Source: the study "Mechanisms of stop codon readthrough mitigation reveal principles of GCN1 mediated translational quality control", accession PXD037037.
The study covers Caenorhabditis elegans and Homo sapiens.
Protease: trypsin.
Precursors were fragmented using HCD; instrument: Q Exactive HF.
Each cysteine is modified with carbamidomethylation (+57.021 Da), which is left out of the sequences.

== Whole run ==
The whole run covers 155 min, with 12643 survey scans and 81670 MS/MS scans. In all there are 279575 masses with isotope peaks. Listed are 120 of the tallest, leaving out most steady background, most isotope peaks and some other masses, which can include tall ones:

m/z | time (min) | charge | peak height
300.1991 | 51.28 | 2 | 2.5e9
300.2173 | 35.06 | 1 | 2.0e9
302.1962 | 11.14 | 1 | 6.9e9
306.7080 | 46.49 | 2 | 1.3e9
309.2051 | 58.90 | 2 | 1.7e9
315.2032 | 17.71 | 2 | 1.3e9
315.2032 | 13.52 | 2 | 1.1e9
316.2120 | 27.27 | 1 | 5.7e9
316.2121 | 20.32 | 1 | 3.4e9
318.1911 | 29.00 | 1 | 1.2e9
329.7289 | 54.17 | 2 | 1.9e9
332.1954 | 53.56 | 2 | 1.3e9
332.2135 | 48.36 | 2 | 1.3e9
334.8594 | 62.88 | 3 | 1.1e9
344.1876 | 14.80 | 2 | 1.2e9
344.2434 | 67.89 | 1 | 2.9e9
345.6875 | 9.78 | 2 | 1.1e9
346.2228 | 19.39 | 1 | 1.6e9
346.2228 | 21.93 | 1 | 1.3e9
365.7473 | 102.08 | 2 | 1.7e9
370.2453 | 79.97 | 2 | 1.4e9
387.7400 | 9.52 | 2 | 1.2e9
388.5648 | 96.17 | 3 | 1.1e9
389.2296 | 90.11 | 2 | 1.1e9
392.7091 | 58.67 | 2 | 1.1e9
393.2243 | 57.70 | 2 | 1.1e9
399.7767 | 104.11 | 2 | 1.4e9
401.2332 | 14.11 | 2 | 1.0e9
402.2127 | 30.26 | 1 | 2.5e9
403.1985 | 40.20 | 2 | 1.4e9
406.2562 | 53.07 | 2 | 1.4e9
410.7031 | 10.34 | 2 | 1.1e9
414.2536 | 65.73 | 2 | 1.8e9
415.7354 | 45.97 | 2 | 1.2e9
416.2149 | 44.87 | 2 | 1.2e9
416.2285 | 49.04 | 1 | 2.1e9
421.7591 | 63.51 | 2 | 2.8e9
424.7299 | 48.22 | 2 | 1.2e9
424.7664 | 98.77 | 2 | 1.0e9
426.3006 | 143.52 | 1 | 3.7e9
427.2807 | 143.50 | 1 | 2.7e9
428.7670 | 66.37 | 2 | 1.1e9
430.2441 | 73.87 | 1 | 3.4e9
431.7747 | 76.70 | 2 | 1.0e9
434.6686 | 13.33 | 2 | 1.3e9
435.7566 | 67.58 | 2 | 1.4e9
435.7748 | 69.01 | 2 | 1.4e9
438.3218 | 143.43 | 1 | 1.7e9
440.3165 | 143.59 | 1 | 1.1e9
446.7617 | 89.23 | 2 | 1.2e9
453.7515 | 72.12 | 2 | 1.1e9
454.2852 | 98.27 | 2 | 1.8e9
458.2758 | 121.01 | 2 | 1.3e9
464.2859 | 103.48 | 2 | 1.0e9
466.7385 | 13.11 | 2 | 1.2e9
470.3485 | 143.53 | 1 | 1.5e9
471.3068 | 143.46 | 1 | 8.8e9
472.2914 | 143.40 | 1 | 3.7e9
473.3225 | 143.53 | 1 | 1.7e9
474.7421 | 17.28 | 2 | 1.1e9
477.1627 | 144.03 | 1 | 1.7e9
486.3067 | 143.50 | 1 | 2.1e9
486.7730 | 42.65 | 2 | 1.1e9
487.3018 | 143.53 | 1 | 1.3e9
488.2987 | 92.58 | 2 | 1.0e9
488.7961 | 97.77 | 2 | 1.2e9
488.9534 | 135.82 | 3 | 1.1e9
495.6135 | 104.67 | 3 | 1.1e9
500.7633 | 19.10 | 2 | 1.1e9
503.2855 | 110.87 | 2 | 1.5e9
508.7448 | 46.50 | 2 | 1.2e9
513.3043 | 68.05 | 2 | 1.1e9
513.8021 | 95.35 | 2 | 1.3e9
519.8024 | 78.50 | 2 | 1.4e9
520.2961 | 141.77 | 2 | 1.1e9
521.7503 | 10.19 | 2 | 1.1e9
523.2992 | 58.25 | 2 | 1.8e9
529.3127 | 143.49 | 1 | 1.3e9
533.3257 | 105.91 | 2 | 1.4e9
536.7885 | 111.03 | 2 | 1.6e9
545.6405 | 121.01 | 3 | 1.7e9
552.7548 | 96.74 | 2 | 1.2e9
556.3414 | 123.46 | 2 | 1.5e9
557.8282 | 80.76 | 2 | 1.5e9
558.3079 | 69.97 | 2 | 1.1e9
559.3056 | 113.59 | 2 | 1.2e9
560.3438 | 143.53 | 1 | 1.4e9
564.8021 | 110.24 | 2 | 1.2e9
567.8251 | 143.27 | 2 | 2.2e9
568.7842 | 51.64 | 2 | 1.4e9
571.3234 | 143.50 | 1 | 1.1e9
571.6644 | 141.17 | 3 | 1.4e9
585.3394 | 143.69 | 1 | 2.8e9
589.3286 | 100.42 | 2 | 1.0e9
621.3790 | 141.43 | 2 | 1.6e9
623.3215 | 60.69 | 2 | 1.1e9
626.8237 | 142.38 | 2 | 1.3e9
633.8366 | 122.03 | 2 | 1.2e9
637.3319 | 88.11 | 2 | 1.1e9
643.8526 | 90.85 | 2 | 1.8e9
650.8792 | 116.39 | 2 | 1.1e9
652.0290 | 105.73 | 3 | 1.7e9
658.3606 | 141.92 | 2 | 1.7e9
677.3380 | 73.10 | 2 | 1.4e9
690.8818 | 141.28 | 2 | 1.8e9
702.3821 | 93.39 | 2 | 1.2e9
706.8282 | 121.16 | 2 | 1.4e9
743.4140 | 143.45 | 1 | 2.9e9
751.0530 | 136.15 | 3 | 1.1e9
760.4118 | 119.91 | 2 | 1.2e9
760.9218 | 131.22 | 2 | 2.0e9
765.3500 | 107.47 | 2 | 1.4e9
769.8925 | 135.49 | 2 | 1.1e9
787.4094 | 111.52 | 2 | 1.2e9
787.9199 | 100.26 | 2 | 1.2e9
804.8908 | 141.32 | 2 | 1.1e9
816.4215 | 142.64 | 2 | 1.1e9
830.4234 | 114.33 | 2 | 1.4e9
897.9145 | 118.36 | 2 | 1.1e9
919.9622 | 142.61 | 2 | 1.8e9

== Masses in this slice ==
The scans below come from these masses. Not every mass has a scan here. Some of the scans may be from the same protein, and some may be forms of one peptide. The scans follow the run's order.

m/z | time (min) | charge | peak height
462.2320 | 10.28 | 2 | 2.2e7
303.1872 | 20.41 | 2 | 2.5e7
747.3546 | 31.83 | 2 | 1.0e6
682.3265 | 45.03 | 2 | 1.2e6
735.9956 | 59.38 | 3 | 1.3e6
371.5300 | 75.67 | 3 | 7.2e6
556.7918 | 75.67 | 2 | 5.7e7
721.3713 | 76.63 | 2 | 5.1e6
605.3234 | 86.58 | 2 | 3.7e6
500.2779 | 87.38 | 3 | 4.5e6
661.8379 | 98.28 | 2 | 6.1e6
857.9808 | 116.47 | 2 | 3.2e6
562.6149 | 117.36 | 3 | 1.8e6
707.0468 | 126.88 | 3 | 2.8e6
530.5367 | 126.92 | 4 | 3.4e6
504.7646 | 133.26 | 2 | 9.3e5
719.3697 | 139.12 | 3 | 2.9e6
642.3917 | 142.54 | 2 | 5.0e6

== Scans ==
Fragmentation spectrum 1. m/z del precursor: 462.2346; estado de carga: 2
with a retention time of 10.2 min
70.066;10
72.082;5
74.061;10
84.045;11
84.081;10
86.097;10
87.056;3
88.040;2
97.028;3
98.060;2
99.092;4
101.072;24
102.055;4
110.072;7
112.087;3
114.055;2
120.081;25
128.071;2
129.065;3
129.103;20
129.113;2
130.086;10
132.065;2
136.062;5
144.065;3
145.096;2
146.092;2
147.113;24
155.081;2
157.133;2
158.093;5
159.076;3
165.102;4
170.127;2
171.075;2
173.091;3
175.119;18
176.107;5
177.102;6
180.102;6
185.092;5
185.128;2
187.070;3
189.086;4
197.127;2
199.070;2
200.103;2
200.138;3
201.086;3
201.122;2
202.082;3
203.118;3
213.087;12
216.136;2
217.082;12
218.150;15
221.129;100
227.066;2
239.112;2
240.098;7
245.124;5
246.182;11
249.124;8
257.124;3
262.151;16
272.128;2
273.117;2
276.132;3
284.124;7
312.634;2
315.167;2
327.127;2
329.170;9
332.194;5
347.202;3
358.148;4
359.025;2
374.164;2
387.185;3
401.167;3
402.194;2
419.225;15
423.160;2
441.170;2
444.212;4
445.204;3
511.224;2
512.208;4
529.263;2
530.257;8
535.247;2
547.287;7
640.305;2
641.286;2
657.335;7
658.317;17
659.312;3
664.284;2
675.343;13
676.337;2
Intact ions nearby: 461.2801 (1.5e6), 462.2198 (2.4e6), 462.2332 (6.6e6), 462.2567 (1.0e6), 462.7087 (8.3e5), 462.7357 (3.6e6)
ID: TFQQSNAK
Assignment confidence: almost certain
Protein: Thioredoxin domain-containing protein (txdc-12.1, Q9NA78)
Peak identities:
221.129 → a2
120.081 → F immonium
101.072 → Q immonium
147.113 → y1
129.103 → y1-H2O
658.317 → y6-NH3
218.150 → y2
419.225 → y4
675.343 → y6
84.045 → Q-NH3 immonium
84.081 → K-NH3 immonium
74.061 → a1
130.086 → y1-NH3
329.170 → y6-H2O(2+)
530.257 → y5-NH3
249.124 → b2
547.287 → y5
657.335 → y6-H2O
332.194 → y3
200.138 → y2-H2O
87.056 → N immonium
202.082 → internal SN
257.124 → internal QQ
201.122 → y2-NH3
315.167 → y3-NH3

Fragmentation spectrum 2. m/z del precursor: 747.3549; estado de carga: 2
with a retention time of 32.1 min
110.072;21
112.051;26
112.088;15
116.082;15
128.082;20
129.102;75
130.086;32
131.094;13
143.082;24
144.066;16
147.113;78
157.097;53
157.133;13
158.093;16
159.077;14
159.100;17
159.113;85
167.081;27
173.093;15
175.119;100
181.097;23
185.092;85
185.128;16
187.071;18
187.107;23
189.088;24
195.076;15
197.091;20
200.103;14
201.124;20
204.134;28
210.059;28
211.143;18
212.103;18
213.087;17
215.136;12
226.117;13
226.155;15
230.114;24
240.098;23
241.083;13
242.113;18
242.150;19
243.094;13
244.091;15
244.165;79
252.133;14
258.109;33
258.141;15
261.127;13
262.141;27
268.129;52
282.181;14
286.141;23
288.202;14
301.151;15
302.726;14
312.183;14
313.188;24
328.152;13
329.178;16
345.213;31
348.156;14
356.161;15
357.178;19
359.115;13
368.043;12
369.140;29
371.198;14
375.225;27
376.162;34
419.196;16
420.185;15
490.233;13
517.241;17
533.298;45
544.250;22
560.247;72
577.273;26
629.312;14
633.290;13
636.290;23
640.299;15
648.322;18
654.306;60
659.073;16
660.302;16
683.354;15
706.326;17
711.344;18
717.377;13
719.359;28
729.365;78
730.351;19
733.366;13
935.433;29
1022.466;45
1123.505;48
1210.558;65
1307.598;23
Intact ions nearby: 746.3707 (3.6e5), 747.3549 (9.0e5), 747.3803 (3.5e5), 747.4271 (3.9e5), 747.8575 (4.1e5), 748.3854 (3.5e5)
ID: SVPSTSSEADSTTPK
Assignment confidence: almost certain
Protein: Histone H1 (CELE_ZK484.3, O44895)
Peak identities:
159.113 → a2
244.165 → y2
147.113 → y1
129.102 → y1-H2O
1210.558 → y12
654.306 → y13(2+)
268.129 → internal PST-H2O
1123.505 → y11
1022.466 → y10
533.298 → y5
130.086 → y1-NH3
345.213 → y3
935.433 → y9
719.359 → y7
1307.598 → y13
187.107 → b2
286.141 → internal PST
648.322 → y6
226.155 → y2-H2O
371.198 → b4

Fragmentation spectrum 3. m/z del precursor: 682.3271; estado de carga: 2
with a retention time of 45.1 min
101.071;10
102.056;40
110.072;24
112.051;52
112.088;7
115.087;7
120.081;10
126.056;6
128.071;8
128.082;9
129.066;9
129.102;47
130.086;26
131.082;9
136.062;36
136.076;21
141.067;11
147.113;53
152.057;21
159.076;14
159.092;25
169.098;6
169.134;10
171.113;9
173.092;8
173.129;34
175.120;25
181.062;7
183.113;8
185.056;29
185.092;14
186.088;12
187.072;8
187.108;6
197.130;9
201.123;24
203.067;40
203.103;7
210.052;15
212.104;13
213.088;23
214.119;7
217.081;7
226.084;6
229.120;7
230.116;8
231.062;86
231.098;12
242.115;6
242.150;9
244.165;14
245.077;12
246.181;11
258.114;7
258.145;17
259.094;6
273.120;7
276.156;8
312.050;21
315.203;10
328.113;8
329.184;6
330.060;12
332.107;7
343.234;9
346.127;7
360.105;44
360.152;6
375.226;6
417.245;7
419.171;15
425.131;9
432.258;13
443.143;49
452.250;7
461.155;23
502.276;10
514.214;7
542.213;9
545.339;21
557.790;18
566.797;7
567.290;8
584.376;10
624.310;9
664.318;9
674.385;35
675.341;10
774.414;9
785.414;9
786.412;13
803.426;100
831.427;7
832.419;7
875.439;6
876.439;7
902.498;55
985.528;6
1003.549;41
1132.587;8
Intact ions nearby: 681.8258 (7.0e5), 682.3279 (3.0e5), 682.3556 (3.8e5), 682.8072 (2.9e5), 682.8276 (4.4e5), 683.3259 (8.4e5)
ID: DDETVEELREK selected as M+1
Assignment confidence: almost certain
Protein: RRM domain-containing protein (rbd-1, Q9XU67)
Peak identities:
803.426 → y6
231.062 → b2
902.498 → y7
147.113 → y1
443.143 → b4-H2O
129.102 → y1-H2O
360.105 → b3
1003.549 → y8
203.067 → a2
102.056 → E immonium
674.385 → y5
173.129 → internal TV-CO
130.086 → y1-NH3
201.123 → internal TV
213.088 → internal ET-H2O
461.155 → b4
545.339 → y4
557.790 → y9-H2O(2+)
258.145 → y2-H2O
786.412 → y6-H2O+i
432.258 → y3
245.077 → internal DE
231.098 → internal ET
502.276 → y8(2+)
785.414 → y6-H2O
624.310 → y10(2+)
542.213 → b5-H2O
1132.587 → y9
276.156 → y2
328.113 → internal DET-H2O
183.113 → internal TV-H2O
332.107 → a3
112.088 → R-NH3 immonium
346.127 → internal DET
217.081 → internal DE-CO
203.103 → internal ET-CO
566.797 → y9(2+)
229.120 → internal VE
259.094 → internal EE
985.528 → y8-H2O
329.184 → y5-NH3(2+)

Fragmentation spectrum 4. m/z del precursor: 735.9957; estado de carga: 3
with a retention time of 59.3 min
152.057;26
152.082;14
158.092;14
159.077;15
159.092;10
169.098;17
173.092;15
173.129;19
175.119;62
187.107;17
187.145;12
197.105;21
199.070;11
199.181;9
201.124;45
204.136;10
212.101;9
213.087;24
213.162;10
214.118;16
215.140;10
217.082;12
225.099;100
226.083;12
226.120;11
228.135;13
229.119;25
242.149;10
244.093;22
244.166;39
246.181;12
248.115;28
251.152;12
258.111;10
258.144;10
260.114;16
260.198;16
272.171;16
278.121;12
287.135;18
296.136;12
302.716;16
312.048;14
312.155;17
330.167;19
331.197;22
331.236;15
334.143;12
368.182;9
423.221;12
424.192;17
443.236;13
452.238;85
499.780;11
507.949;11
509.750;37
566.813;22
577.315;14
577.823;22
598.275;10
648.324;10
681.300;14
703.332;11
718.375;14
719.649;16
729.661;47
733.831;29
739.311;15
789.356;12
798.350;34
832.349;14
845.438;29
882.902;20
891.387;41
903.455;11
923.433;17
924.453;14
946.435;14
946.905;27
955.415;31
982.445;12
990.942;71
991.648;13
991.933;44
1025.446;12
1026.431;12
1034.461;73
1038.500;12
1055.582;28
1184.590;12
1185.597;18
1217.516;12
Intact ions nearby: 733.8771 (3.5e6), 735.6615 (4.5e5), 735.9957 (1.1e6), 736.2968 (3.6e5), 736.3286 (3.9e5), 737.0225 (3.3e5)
ID: HSAQWETMTDDERESVQR selected as M+1
Assignment confidence: almost certain
Protein: C3H1-type domain-containing protein (mex-1, A0A8S4QD38)
Peak identities:
225.099 → b2
452.238 → y7(2+)
1034.461 → y17(2+)
990.942 → y16(2+)
175.119 → y1
729.661 → precursor-H2O(3+)
891.387 → y14(2+)
509.750 → y8(2+)
798.350 → y13(2+)
955.415 → y15(2+)
733.831 → y12(2+)
946.905 → y15-NH3(2+)
197.105 → a2
287.135 → internal SAQ
187.107 → internal SV
424.192 → b4
169.098 → internal SV-H2O
159.077 → internal SA
739.311 → b6
158.092 → y1-NH3
443.236 → y7-H2O(2+)
228.135 → internal VQ
789.356 → y13-H2O(2+)
1025.446 → y17-H2O(2+)
334.143 → internal TMT
296.136 → b3
278.121 → b3-H2O
217.082 → internal TD
982.445 → y16-NH3(2+)
199.070 → internal TD-H2O
903.455 → y7
159.092 → W immonium

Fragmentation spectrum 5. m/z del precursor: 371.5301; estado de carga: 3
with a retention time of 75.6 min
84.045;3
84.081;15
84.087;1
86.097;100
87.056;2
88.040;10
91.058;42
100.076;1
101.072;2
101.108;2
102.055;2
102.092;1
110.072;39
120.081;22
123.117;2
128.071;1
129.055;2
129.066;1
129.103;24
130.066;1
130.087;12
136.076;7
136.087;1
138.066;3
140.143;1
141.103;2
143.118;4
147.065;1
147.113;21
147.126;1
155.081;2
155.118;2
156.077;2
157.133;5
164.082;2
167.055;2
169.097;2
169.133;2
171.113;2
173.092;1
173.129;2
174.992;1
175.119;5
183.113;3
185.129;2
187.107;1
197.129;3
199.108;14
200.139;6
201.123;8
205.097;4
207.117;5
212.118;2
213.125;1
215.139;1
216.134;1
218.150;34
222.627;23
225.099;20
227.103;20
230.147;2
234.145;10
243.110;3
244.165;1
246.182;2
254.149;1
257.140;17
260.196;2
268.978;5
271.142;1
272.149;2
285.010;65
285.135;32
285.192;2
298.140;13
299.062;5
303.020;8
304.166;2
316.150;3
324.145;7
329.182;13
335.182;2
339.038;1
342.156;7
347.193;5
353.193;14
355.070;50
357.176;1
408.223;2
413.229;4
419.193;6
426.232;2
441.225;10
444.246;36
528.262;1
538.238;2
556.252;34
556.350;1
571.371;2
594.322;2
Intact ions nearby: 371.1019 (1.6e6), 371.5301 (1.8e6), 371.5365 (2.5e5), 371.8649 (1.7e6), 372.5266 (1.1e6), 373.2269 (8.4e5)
ID: HFGVDIPEAK
Assignment confidence: almost certain
Protein: Thioredoxin domain-containing protein (txdc-12.1, Q9NA78)
Peak identities:
86.097 → L/I immonium
110.072 → H immonium
444.246 → y4
218.150 → y2
556.252 → b5
285.135 → b2
129.103 → y1-H2O
222.627 → y4(2+)
120.081 → F immonium
147.113 → y1
227.103 → internal PE
257.140 → a2
84.081 → K-NH3 immonium
199.108 → internal PE-CO
329.182 → y3-H2O
298.140 → internal PEA
130.087 → y1-NH3
441.225 → b4
88.040 → D immonium
201.123 → y2-NH3
342.156 → b3
324.145 → b3-H2O
419.193 → internal FGVD
200.139 → y2-H2O
347.193 → y3
413.229 → a4
205.097 → internal FG
84.045 → E-H2O immonium
538.238 → b5-H2O
102.055 → E immonium
304.166 → internal FGV
426.232 → y4-H2O
101.108 → K immonium

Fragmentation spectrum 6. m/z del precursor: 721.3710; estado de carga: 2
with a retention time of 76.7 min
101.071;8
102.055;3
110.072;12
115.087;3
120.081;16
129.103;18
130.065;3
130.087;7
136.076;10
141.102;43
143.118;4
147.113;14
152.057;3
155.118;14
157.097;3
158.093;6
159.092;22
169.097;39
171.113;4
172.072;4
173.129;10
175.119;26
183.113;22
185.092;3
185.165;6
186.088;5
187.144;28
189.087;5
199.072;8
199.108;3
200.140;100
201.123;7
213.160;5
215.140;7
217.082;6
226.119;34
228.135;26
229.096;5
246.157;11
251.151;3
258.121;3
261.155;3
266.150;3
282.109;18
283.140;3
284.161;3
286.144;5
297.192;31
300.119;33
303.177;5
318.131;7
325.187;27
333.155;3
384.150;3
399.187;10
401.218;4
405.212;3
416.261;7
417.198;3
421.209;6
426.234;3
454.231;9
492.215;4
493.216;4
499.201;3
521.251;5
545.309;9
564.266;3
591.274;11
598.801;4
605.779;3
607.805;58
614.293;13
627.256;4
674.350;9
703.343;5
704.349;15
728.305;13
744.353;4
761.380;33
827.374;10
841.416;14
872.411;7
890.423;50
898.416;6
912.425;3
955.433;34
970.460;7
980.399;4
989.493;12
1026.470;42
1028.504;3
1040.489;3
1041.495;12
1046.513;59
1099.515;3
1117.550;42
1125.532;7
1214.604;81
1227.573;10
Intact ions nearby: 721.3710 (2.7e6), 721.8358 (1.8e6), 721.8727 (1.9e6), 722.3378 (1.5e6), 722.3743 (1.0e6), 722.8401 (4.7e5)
ID: NLPAGVESEELQR
Assignment confidence: almost certain
Protein: RRM domain-containing protein (rbd-1, Q9XU67)
Peak identities:
200.140 → a2
1214.604 → y11
1046.513 → y9
607.805 → y11(2+)
890.423 → y7
141.102 → internal PA-CO
1026.470 → b10
1117.550 → y10
169.097 → internal PA
226.119 → internal PAG
761.380 → y6
297.192 → a3
325.187 → b3
228.135 → b2
175.119 → y1
129.103 → internal GV-CO
989.493 → y8
545.309 → y4
454.231 → internal PAGVE
674.350 → y5
199.072 → internal ES-H2O
101.071 → Q immonium
416.261 → y3
872.411 → y7-H2O
158.093 → y1-NH3
217.082 → internal ES
189.087 → internal ES-CO
303.177 → y2
598.801 → y11-H2O(2+)
744.353 → y6-NH3
102.055 → E immonium
157.097 → internal GV
1028.504 → y9-H2O

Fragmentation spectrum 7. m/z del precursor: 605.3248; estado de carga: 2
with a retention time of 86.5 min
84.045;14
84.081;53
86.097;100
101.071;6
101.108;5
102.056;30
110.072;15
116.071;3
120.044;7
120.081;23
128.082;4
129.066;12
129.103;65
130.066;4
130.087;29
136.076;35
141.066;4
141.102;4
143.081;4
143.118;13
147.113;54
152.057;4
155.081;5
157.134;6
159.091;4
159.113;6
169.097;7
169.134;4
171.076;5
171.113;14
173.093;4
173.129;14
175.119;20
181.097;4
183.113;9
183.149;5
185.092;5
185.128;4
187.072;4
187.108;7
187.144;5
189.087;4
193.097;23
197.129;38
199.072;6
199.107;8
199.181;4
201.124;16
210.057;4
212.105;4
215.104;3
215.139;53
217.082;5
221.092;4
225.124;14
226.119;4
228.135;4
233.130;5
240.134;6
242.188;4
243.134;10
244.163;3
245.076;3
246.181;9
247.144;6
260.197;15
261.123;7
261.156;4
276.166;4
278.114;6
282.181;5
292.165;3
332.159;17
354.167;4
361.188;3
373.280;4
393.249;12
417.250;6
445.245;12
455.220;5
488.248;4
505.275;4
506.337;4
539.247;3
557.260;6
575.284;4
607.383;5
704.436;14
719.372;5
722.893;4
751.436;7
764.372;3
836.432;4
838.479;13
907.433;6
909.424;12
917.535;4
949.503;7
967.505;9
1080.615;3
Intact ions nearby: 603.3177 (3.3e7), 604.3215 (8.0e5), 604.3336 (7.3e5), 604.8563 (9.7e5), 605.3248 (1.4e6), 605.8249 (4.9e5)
ID: EIESGSTLFVK
Assignment confidence: almost certain
Protein: RRM domain-containing protein (rbd-1, Q9XU67)
Peak identities:
86.097 → L/I immonium
129.103 → y1-H2O
147.113 → y1
84.081 → K-NH3 immonium
215.139 → a2
102.056 → a1
130.087 → y1-NH3
120.081 → F immonium
225.124 → b2-H2O
84.045 → E-H2O immonium
838.479 → y8
393.249 → y3
243.134 → b2
967.505 → y9
246.181 → y2
751.436 → y7
949.503 → y9-H2O
101.108 → K immonium
607.383 → y5
506.337 → y4
354.167 → b3-H2O
1080.615 → y10

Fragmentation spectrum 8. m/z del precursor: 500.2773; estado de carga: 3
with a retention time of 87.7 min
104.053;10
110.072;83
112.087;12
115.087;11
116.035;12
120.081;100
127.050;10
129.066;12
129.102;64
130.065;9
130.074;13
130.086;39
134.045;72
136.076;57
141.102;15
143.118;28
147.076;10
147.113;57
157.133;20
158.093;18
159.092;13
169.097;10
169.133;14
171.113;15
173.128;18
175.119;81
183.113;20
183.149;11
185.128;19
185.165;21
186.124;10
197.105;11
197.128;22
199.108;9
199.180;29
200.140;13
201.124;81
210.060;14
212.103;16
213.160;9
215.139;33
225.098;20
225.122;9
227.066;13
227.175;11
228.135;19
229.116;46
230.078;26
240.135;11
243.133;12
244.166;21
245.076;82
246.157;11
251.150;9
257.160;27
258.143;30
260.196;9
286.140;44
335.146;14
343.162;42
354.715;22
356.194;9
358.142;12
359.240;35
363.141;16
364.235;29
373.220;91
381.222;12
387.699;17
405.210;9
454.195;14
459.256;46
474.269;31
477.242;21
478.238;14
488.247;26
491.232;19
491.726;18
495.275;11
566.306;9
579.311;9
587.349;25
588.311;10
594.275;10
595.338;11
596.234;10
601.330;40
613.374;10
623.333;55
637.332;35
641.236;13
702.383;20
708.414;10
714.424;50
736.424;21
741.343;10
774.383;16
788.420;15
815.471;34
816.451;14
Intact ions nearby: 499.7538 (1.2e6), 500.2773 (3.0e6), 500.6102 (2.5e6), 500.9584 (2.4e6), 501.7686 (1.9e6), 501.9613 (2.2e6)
ID: VELNDILDKPSQK
Assignment confidence: almost certain
Protein: NADH dehydrogenase [ubiquinone] iron-sulfur protein 4, mitochondrial (lpd-5, Q9N4L8)
Peak identities:
201.124 → a2
129.102 → y1-H2O
147.113 → y1
229.116 → b2
459.256 → y4
130.086 → y1-NH3
815.471 → y7
258.143 → y2-NH3
257.160 → y2-H2O
587.349 → y5
702.383 → y6
579.311 → y10(2+)

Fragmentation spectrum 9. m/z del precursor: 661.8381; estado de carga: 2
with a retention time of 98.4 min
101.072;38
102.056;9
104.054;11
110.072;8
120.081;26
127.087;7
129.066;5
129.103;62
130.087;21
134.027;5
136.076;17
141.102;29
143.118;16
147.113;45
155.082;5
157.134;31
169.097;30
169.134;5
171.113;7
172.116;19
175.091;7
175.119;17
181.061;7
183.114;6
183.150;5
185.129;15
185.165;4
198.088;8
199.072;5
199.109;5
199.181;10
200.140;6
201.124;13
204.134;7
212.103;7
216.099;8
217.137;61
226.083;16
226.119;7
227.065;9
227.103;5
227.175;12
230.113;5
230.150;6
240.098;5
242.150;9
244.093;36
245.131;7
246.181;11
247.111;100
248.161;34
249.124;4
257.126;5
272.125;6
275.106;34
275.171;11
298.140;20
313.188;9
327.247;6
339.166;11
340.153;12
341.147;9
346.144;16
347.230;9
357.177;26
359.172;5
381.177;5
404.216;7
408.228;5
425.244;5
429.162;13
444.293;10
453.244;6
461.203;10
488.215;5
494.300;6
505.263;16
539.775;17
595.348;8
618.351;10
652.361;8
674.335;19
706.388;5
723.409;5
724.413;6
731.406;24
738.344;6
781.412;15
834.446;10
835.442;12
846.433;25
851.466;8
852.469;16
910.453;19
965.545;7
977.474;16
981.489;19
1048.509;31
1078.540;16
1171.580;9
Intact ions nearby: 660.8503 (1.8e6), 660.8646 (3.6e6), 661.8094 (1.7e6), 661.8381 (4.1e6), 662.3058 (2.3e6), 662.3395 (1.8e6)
ID: MIPAEYITEGAK
Assignment confidence: almost certain
Protein: Transthyretin-like family protein (ttr-14, Q22192)
Peak identities:
129.103 → y1-H2O
217.137 → a2
147.113 → y1
1048.509 → b9
130.087 → y1-NH3
298.140 → internal PAE
981.489 → y9
910.453 → y8
539.775 → y10(2+)
136.076 → Y immonium
1078.540 → y10
505.263 → y5
781.412 → y7
201.124 → y2-NH3
104.054 → M immonium
275.171 → y3
618.351 → y6
461.203 → internal PAEY
102.056 → E immonium
245.131 → b2
404.216 → y4
200.140 → y2-H2O
Likely also present: QDLIQQTFVTK (2+), giving b2 244.093, y2 248.161, y3 347.230, b3 357.177, y4 494.300, y5 595.348, y6 723.409, y7 851.466

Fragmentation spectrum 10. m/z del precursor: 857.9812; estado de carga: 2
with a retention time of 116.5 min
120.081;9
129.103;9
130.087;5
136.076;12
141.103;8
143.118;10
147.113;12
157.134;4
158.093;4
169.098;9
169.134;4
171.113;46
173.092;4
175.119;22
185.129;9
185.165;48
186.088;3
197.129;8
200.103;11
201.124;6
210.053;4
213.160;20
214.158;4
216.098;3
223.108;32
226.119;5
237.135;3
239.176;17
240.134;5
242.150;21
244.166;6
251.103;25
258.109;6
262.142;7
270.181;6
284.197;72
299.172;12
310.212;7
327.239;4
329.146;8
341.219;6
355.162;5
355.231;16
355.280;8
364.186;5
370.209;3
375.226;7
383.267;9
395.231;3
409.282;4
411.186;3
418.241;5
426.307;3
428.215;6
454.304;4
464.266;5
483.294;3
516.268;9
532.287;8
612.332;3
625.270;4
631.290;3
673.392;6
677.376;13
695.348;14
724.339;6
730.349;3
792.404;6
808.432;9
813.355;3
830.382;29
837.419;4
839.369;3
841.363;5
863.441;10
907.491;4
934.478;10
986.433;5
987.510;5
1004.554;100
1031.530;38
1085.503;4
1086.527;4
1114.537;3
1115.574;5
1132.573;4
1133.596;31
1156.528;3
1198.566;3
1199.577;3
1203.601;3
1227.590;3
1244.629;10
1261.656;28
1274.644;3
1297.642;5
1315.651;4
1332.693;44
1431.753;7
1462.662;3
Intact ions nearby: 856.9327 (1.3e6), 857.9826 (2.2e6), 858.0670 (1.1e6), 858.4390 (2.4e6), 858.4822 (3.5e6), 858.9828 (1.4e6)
ID: VALVAQEPVLYNGSVR
Assignment confidence: almost certain
Protein: ABC-type antigen peptide transporter (haf-2, O02086)
Peak identities:
1004.554 → y9
284.197 → b3
171.113 → b2
1332.693 → y12
1133.596 → y10
1261.656 → y11
175.119 → y1
695.348 → y6
136.076 → Y immonium
299.172 → internal VAQ
200.103 → internal AQ
143.118 → a2
1244.629 → y11-NH3
185.129 → internal AL
383.267 → b4
808.432 → y7
197.129 → internal PV
532.287 → y5
329.146 → internal AQE
310.212 → internal PVL
1431.753 → y13
258.109 → internal QE
428.215 → internal VAQE
418.241 → y4
355.162 → internal QEP
157.134 → internal AL-CO
158.093 → y1-NH3
454.304 → b5
169.134 → internal PV-CO
426.307 → a5
Likely also present: VISGSQQHVNFVAATPAADNVAAFR (3+), giving b2 213.160, y4 464.266, y6 677.376, y7 792.404, b8 837.419, y8 863.441, y9 934.478, y10 1031.530, y11 1132.573, y13 1274.644

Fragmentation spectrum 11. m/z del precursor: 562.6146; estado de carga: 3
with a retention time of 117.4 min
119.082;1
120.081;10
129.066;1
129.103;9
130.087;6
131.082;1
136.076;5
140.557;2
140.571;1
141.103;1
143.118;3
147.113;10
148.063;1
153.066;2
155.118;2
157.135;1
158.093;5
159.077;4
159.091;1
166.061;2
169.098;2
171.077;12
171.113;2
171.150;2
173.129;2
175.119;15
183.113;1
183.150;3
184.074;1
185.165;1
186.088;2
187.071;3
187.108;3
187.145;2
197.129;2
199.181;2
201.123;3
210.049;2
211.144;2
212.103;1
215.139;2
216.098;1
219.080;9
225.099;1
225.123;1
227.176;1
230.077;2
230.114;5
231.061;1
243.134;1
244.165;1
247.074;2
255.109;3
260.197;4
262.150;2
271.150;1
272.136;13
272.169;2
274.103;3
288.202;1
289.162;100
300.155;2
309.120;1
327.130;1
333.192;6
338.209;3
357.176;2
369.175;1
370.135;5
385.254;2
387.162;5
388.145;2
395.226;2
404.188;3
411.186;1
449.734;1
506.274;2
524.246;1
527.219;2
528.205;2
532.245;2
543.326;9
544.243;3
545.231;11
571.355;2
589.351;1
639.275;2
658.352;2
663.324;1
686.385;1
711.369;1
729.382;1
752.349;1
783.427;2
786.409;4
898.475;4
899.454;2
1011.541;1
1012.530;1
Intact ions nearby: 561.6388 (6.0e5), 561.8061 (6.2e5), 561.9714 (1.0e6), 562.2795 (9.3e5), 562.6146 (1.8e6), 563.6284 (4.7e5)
ID: DMQGELLDGHSLELK selected as M+1
Assignment confidence: more likely than not
Protein: RRM domain-containing protein (rbd-1, Q9XU67), if the peptide is right
Peak identities:
147.113 → y1
129.103 → y1-H2O
219.080 → a2
130.087 → y1-NH3
260.197 → y2
898.475 → y8
783.427 → y7
571.355 → y5-H2O
247.074 → b2
506.274 → y9(2+)
449.734 → y8(2+)
1011.541 → y9
711.369 → y13-NH3(2+)
589.351 → y5

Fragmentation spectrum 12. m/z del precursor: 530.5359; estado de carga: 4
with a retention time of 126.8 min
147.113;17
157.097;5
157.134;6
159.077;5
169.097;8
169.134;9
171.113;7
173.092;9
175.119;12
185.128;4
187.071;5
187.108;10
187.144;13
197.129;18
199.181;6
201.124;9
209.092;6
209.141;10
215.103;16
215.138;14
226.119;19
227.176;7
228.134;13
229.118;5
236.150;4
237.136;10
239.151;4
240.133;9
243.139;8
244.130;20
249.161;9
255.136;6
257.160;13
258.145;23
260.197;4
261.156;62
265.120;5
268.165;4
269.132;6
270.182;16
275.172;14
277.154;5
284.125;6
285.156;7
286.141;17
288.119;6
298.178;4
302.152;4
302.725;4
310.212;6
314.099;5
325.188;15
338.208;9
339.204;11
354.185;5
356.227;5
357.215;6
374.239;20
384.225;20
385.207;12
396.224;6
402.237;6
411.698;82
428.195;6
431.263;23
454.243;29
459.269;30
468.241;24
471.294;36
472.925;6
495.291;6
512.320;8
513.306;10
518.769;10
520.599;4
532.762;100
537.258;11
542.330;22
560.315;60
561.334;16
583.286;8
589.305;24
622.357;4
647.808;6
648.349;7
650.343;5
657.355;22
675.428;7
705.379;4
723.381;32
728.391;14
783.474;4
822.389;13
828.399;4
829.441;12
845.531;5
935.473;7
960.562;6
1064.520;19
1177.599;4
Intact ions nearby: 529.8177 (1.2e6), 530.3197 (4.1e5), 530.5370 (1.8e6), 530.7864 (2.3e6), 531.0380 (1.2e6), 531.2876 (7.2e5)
ID: HVYHLGDIELLTADAPVQK
Assignment confidence: almost certain
Protein: Transthyretin-like family protein (ttr-14, Q22192)
Peak identities:
532.762 → b9(2+)
411.698 → b7(2+)
471.294 → y4
589.305 → b10(2+)
468.241 → b8(2+)
258.145 → y2-NH3
542.330 → y5
657.355 → y6
374.239 → y3
1064.520 → b9
286.141 → internal LGD
147.113 → y1
325.188 → internal PVQ
275.172 → y2
728.391 → y7
257.160 → y2-H2O
822.389 → b7
829.441 → y8
537.258 → b4
237.136 → b2
209.141 → a2
935.473 → b8
396.224 → internal APVQ
357.215 → y3-NH3
284.125 → internal DAP
269.132 → b4(2+)
288.119 → internal TAD
650.343 → b5
356.227 → y3-H2O
354.185 → b6(2+)
236.150 → y4(2+)
268.165 → internal APV
1177.599 → b10

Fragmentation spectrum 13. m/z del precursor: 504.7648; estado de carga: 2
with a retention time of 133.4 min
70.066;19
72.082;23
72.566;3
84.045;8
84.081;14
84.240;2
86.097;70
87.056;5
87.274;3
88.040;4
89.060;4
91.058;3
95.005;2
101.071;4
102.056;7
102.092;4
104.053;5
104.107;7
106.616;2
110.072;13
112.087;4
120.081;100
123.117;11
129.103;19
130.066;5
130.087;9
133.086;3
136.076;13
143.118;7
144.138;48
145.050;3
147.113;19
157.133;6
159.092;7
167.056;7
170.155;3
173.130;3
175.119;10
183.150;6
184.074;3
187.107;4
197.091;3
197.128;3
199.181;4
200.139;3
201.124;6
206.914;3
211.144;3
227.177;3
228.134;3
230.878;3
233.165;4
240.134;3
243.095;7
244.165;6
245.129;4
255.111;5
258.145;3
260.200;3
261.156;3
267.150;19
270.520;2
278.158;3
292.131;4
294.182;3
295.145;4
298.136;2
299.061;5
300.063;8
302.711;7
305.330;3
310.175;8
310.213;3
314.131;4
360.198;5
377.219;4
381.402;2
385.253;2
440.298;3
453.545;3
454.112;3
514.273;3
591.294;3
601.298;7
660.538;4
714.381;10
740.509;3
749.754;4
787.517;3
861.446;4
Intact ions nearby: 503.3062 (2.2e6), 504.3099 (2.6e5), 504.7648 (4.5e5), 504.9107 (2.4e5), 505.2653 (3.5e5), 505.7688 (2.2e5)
ID: FFLSGFYK
Assignment confidence: almost certain
Protein: PH domain-containing protein (obr-3, Q8MPR9)
Peak identities:
120.081 → F immonium
86.097 → L/I immonium
129.103 → y1-H2O
147.113 → y1
267.150 → a2
84.081 → K-NH3 immonium
136.076 → Y immonium
714.381 → y6
130.087 → y1-NH3
310.175 → y2
601.298 → y5
292.131 → internal SGF
861.446 → y7
295.145 → b2
240.134 → internal LSG-H2O
514.273 → y4
258.145 → internal LSG

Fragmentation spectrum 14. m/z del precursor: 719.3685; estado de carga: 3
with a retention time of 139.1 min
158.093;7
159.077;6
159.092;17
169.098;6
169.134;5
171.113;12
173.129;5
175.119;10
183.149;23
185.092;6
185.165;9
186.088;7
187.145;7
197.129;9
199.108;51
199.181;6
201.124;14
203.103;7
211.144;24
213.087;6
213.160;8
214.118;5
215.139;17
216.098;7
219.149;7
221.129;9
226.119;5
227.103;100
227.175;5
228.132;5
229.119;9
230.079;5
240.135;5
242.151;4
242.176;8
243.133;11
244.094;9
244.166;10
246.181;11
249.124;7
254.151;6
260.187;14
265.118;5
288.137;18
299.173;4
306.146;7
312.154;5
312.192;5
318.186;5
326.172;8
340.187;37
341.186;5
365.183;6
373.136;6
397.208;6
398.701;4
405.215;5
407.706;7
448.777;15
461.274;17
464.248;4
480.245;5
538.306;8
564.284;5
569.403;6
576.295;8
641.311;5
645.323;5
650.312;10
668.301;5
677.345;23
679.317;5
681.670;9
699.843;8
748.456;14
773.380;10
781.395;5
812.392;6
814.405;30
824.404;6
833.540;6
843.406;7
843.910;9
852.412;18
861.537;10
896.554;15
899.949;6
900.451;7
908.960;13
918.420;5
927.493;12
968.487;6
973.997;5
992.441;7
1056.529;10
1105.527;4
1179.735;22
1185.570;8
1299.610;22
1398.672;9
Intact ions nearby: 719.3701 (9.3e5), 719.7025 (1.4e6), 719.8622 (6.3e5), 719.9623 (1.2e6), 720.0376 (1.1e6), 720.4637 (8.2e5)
ID: IPEIGTFVNEELHTDTNVK
Assignment confidence: almost certain
Protein: DUF3598 domain-containing protein (C05D2.8, O45136)
Peak identities:
340.187 → b3
814.405 → y7
211.144 → b2
183.149 → a2
677.345 → y6
1299.610 → y11
852.412 → y15(2+)
461.274 → y4
908.960 → y16(2+)
927.493 → y8
246.181 → y2
773.380 → y13(2+)
650.312 → y11(2+)
1056.529 → y9
681.670 → y18(3+)
1398.672 → y12
843.910 → y15-NH3(2+)
576.295 → y5
1185.570 → y10
699.843 → y12(2+)
900.451 → y16-NH3(2+)
306.146 → internal GTF
407.706 → y7(2+)
843.406 → y15-H2O(2+)
397.208 → internal PEIG
899.949 → y16-H2O(2+)
373.136 → internal NEE
312.192 → a3
405.215 → internal GTFV
645.323 → internal PEIGTF
641.311 → y11-H2O(2+)
464.248 → y8(2+)
398.701 → y7-H2O(2+)

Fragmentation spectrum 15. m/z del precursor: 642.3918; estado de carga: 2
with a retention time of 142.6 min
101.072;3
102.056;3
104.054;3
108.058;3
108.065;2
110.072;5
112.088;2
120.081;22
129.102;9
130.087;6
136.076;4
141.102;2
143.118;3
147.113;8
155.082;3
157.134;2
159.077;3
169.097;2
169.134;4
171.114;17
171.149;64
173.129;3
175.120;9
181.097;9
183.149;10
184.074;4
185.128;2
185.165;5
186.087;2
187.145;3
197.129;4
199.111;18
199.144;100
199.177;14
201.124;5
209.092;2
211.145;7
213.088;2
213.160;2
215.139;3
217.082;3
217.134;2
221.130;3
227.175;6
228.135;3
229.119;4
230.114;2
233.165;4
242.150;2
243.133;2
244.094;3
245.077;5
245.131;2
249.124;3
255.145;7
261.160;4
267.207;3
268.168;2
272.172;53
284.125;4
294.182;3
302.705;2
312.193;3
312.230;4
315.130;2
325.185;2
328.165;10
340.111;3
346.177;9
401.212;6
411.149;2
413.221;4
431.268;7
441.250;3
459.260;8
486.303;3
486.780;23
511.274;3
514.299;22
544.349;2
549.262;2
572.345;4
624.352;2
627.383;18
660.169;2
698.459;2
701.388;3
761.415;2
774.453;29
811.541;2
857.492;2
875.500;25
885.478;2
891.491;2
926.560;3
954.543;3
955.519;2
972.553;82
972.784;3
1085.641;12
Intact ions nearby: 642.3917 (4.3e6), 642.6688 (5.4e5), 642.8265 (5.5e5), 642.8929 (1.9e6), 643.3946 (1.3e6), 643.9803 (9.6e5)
ID: VVLPTFILEPR
Assignment confidence: almost certain
Protein: PH domain-containing protein (obr-3, Q8MPR9)
Peak identities:
199.144 → b2
972.553 → y8
171.149 → a2
272.172 → y2
774.453 → y6
875.500 → y7
486.780 → y8(2+)
120.081 → F immonium
514.299 → y4
627.383 → y5
1085.641 → y9
328.165 → internal PTF-H2O
183.149 → internal LP-CO
175.120 → y1
346.177 → internal PTF
459.260 → internal LPTF
255.145 → y2-NH3
211.145 → internal LP
227.175 → internal IL
401.212 → y3
185.165 → internal VL-CO
572.345 → internal PTFIL
261.160 → internal FI
312.230 → b3
233.165 → internal FI-CO
249.124 → internal TF
102.056 → E immonium
294.182 → internal LPT-H2O
215.139 → internal LE-CO
312.193 → internal LPT
701.388 → internal PTFILE
954.543 → y8-H2O
221.130 → internal TF-CO
213.160 → internal VL
955.519 → y8-NH3
112.088 → R-NH3 immonium
243.133 → internal LE
857.492 → y7-H2O

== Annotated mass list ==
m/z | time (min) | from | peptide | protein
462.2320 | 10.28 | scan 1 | TFQQSNAK | txdc-12.1
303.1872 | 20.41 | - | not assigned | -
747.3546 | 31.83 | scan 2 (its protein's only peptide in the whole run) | SVPSTSSEADSTTPK | Histone H1 (O44895) (rests on one peptide)
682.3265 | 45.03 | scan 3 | DDETVEELREK selected as M+1 | rbd-1
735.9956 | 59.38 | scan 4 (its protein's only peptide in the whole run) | HSAQWETMTDDERESVQR selected as M+1 | mex-1 (rests on one peptide)
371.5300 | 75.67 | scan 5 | HFGVDIPEAK | txdc-12.1
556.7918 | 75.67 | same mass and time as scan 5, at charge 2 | HFGVDIPEAK | txdc-12.1
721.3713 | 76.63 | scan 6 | NLPAGVESEELQR | rbd-1
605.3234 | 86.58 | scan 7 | EIESGSTLFVK | rbd-1
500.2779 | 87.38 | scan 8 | VELNDILDKPSQK | lpd-5
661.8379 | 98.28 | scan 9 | MIPAEYITEGAK | ttr-14
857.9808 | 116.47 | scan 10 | VALVAQEPVLYNGSVR | haf-2
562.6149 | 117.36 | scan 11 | DMQGELLDGHSLELK selected as M+1 (uncertain) | rbd-1, if the peptide is right
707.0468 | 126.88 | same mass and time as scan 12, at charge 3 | HVYHLGDIELLTADAPVQK | ttr-14
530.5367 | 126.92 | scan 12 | HVYHLGDIELLTADAPVQK | ttr-14
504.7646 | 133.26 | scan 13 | FFLSGFYK | obr-3
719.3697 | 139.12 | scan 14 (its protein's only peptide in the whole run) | IPEIGTFVNEELHTDTNVK | C05D2.8 (rests on one peptide)
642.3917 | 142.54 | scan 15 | VVLPTFILEPR | obr-3

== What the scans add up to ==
- Scans 1 and 5: 2 peptides of Thioredoxin domain-containing protein (txdc-12.1, Q9NA78). These scans cover residues 74-81 and 160-169 of its 186 residues.
- Scans 3, 6 and 7: 3 peptides of RRM domain-containing protein (rbd-1, Q9XU67). These scans cover residues 489-501, 636-646 and 828-838 of its 872 residues. Scan 11 may belong here too.
- Scans 9 and 12: 2 peptides of Transthyretin-like family protein (ttr-14, Q22192). These scans cover residues 104-115 and 118-136 of its 406 residues.
- Scans 13 and 15: 2 peptides of PH domain-containing protein (obr-3, Q8MPR9). These scans cover residues 324-334 and 369-376 of its 770 residues.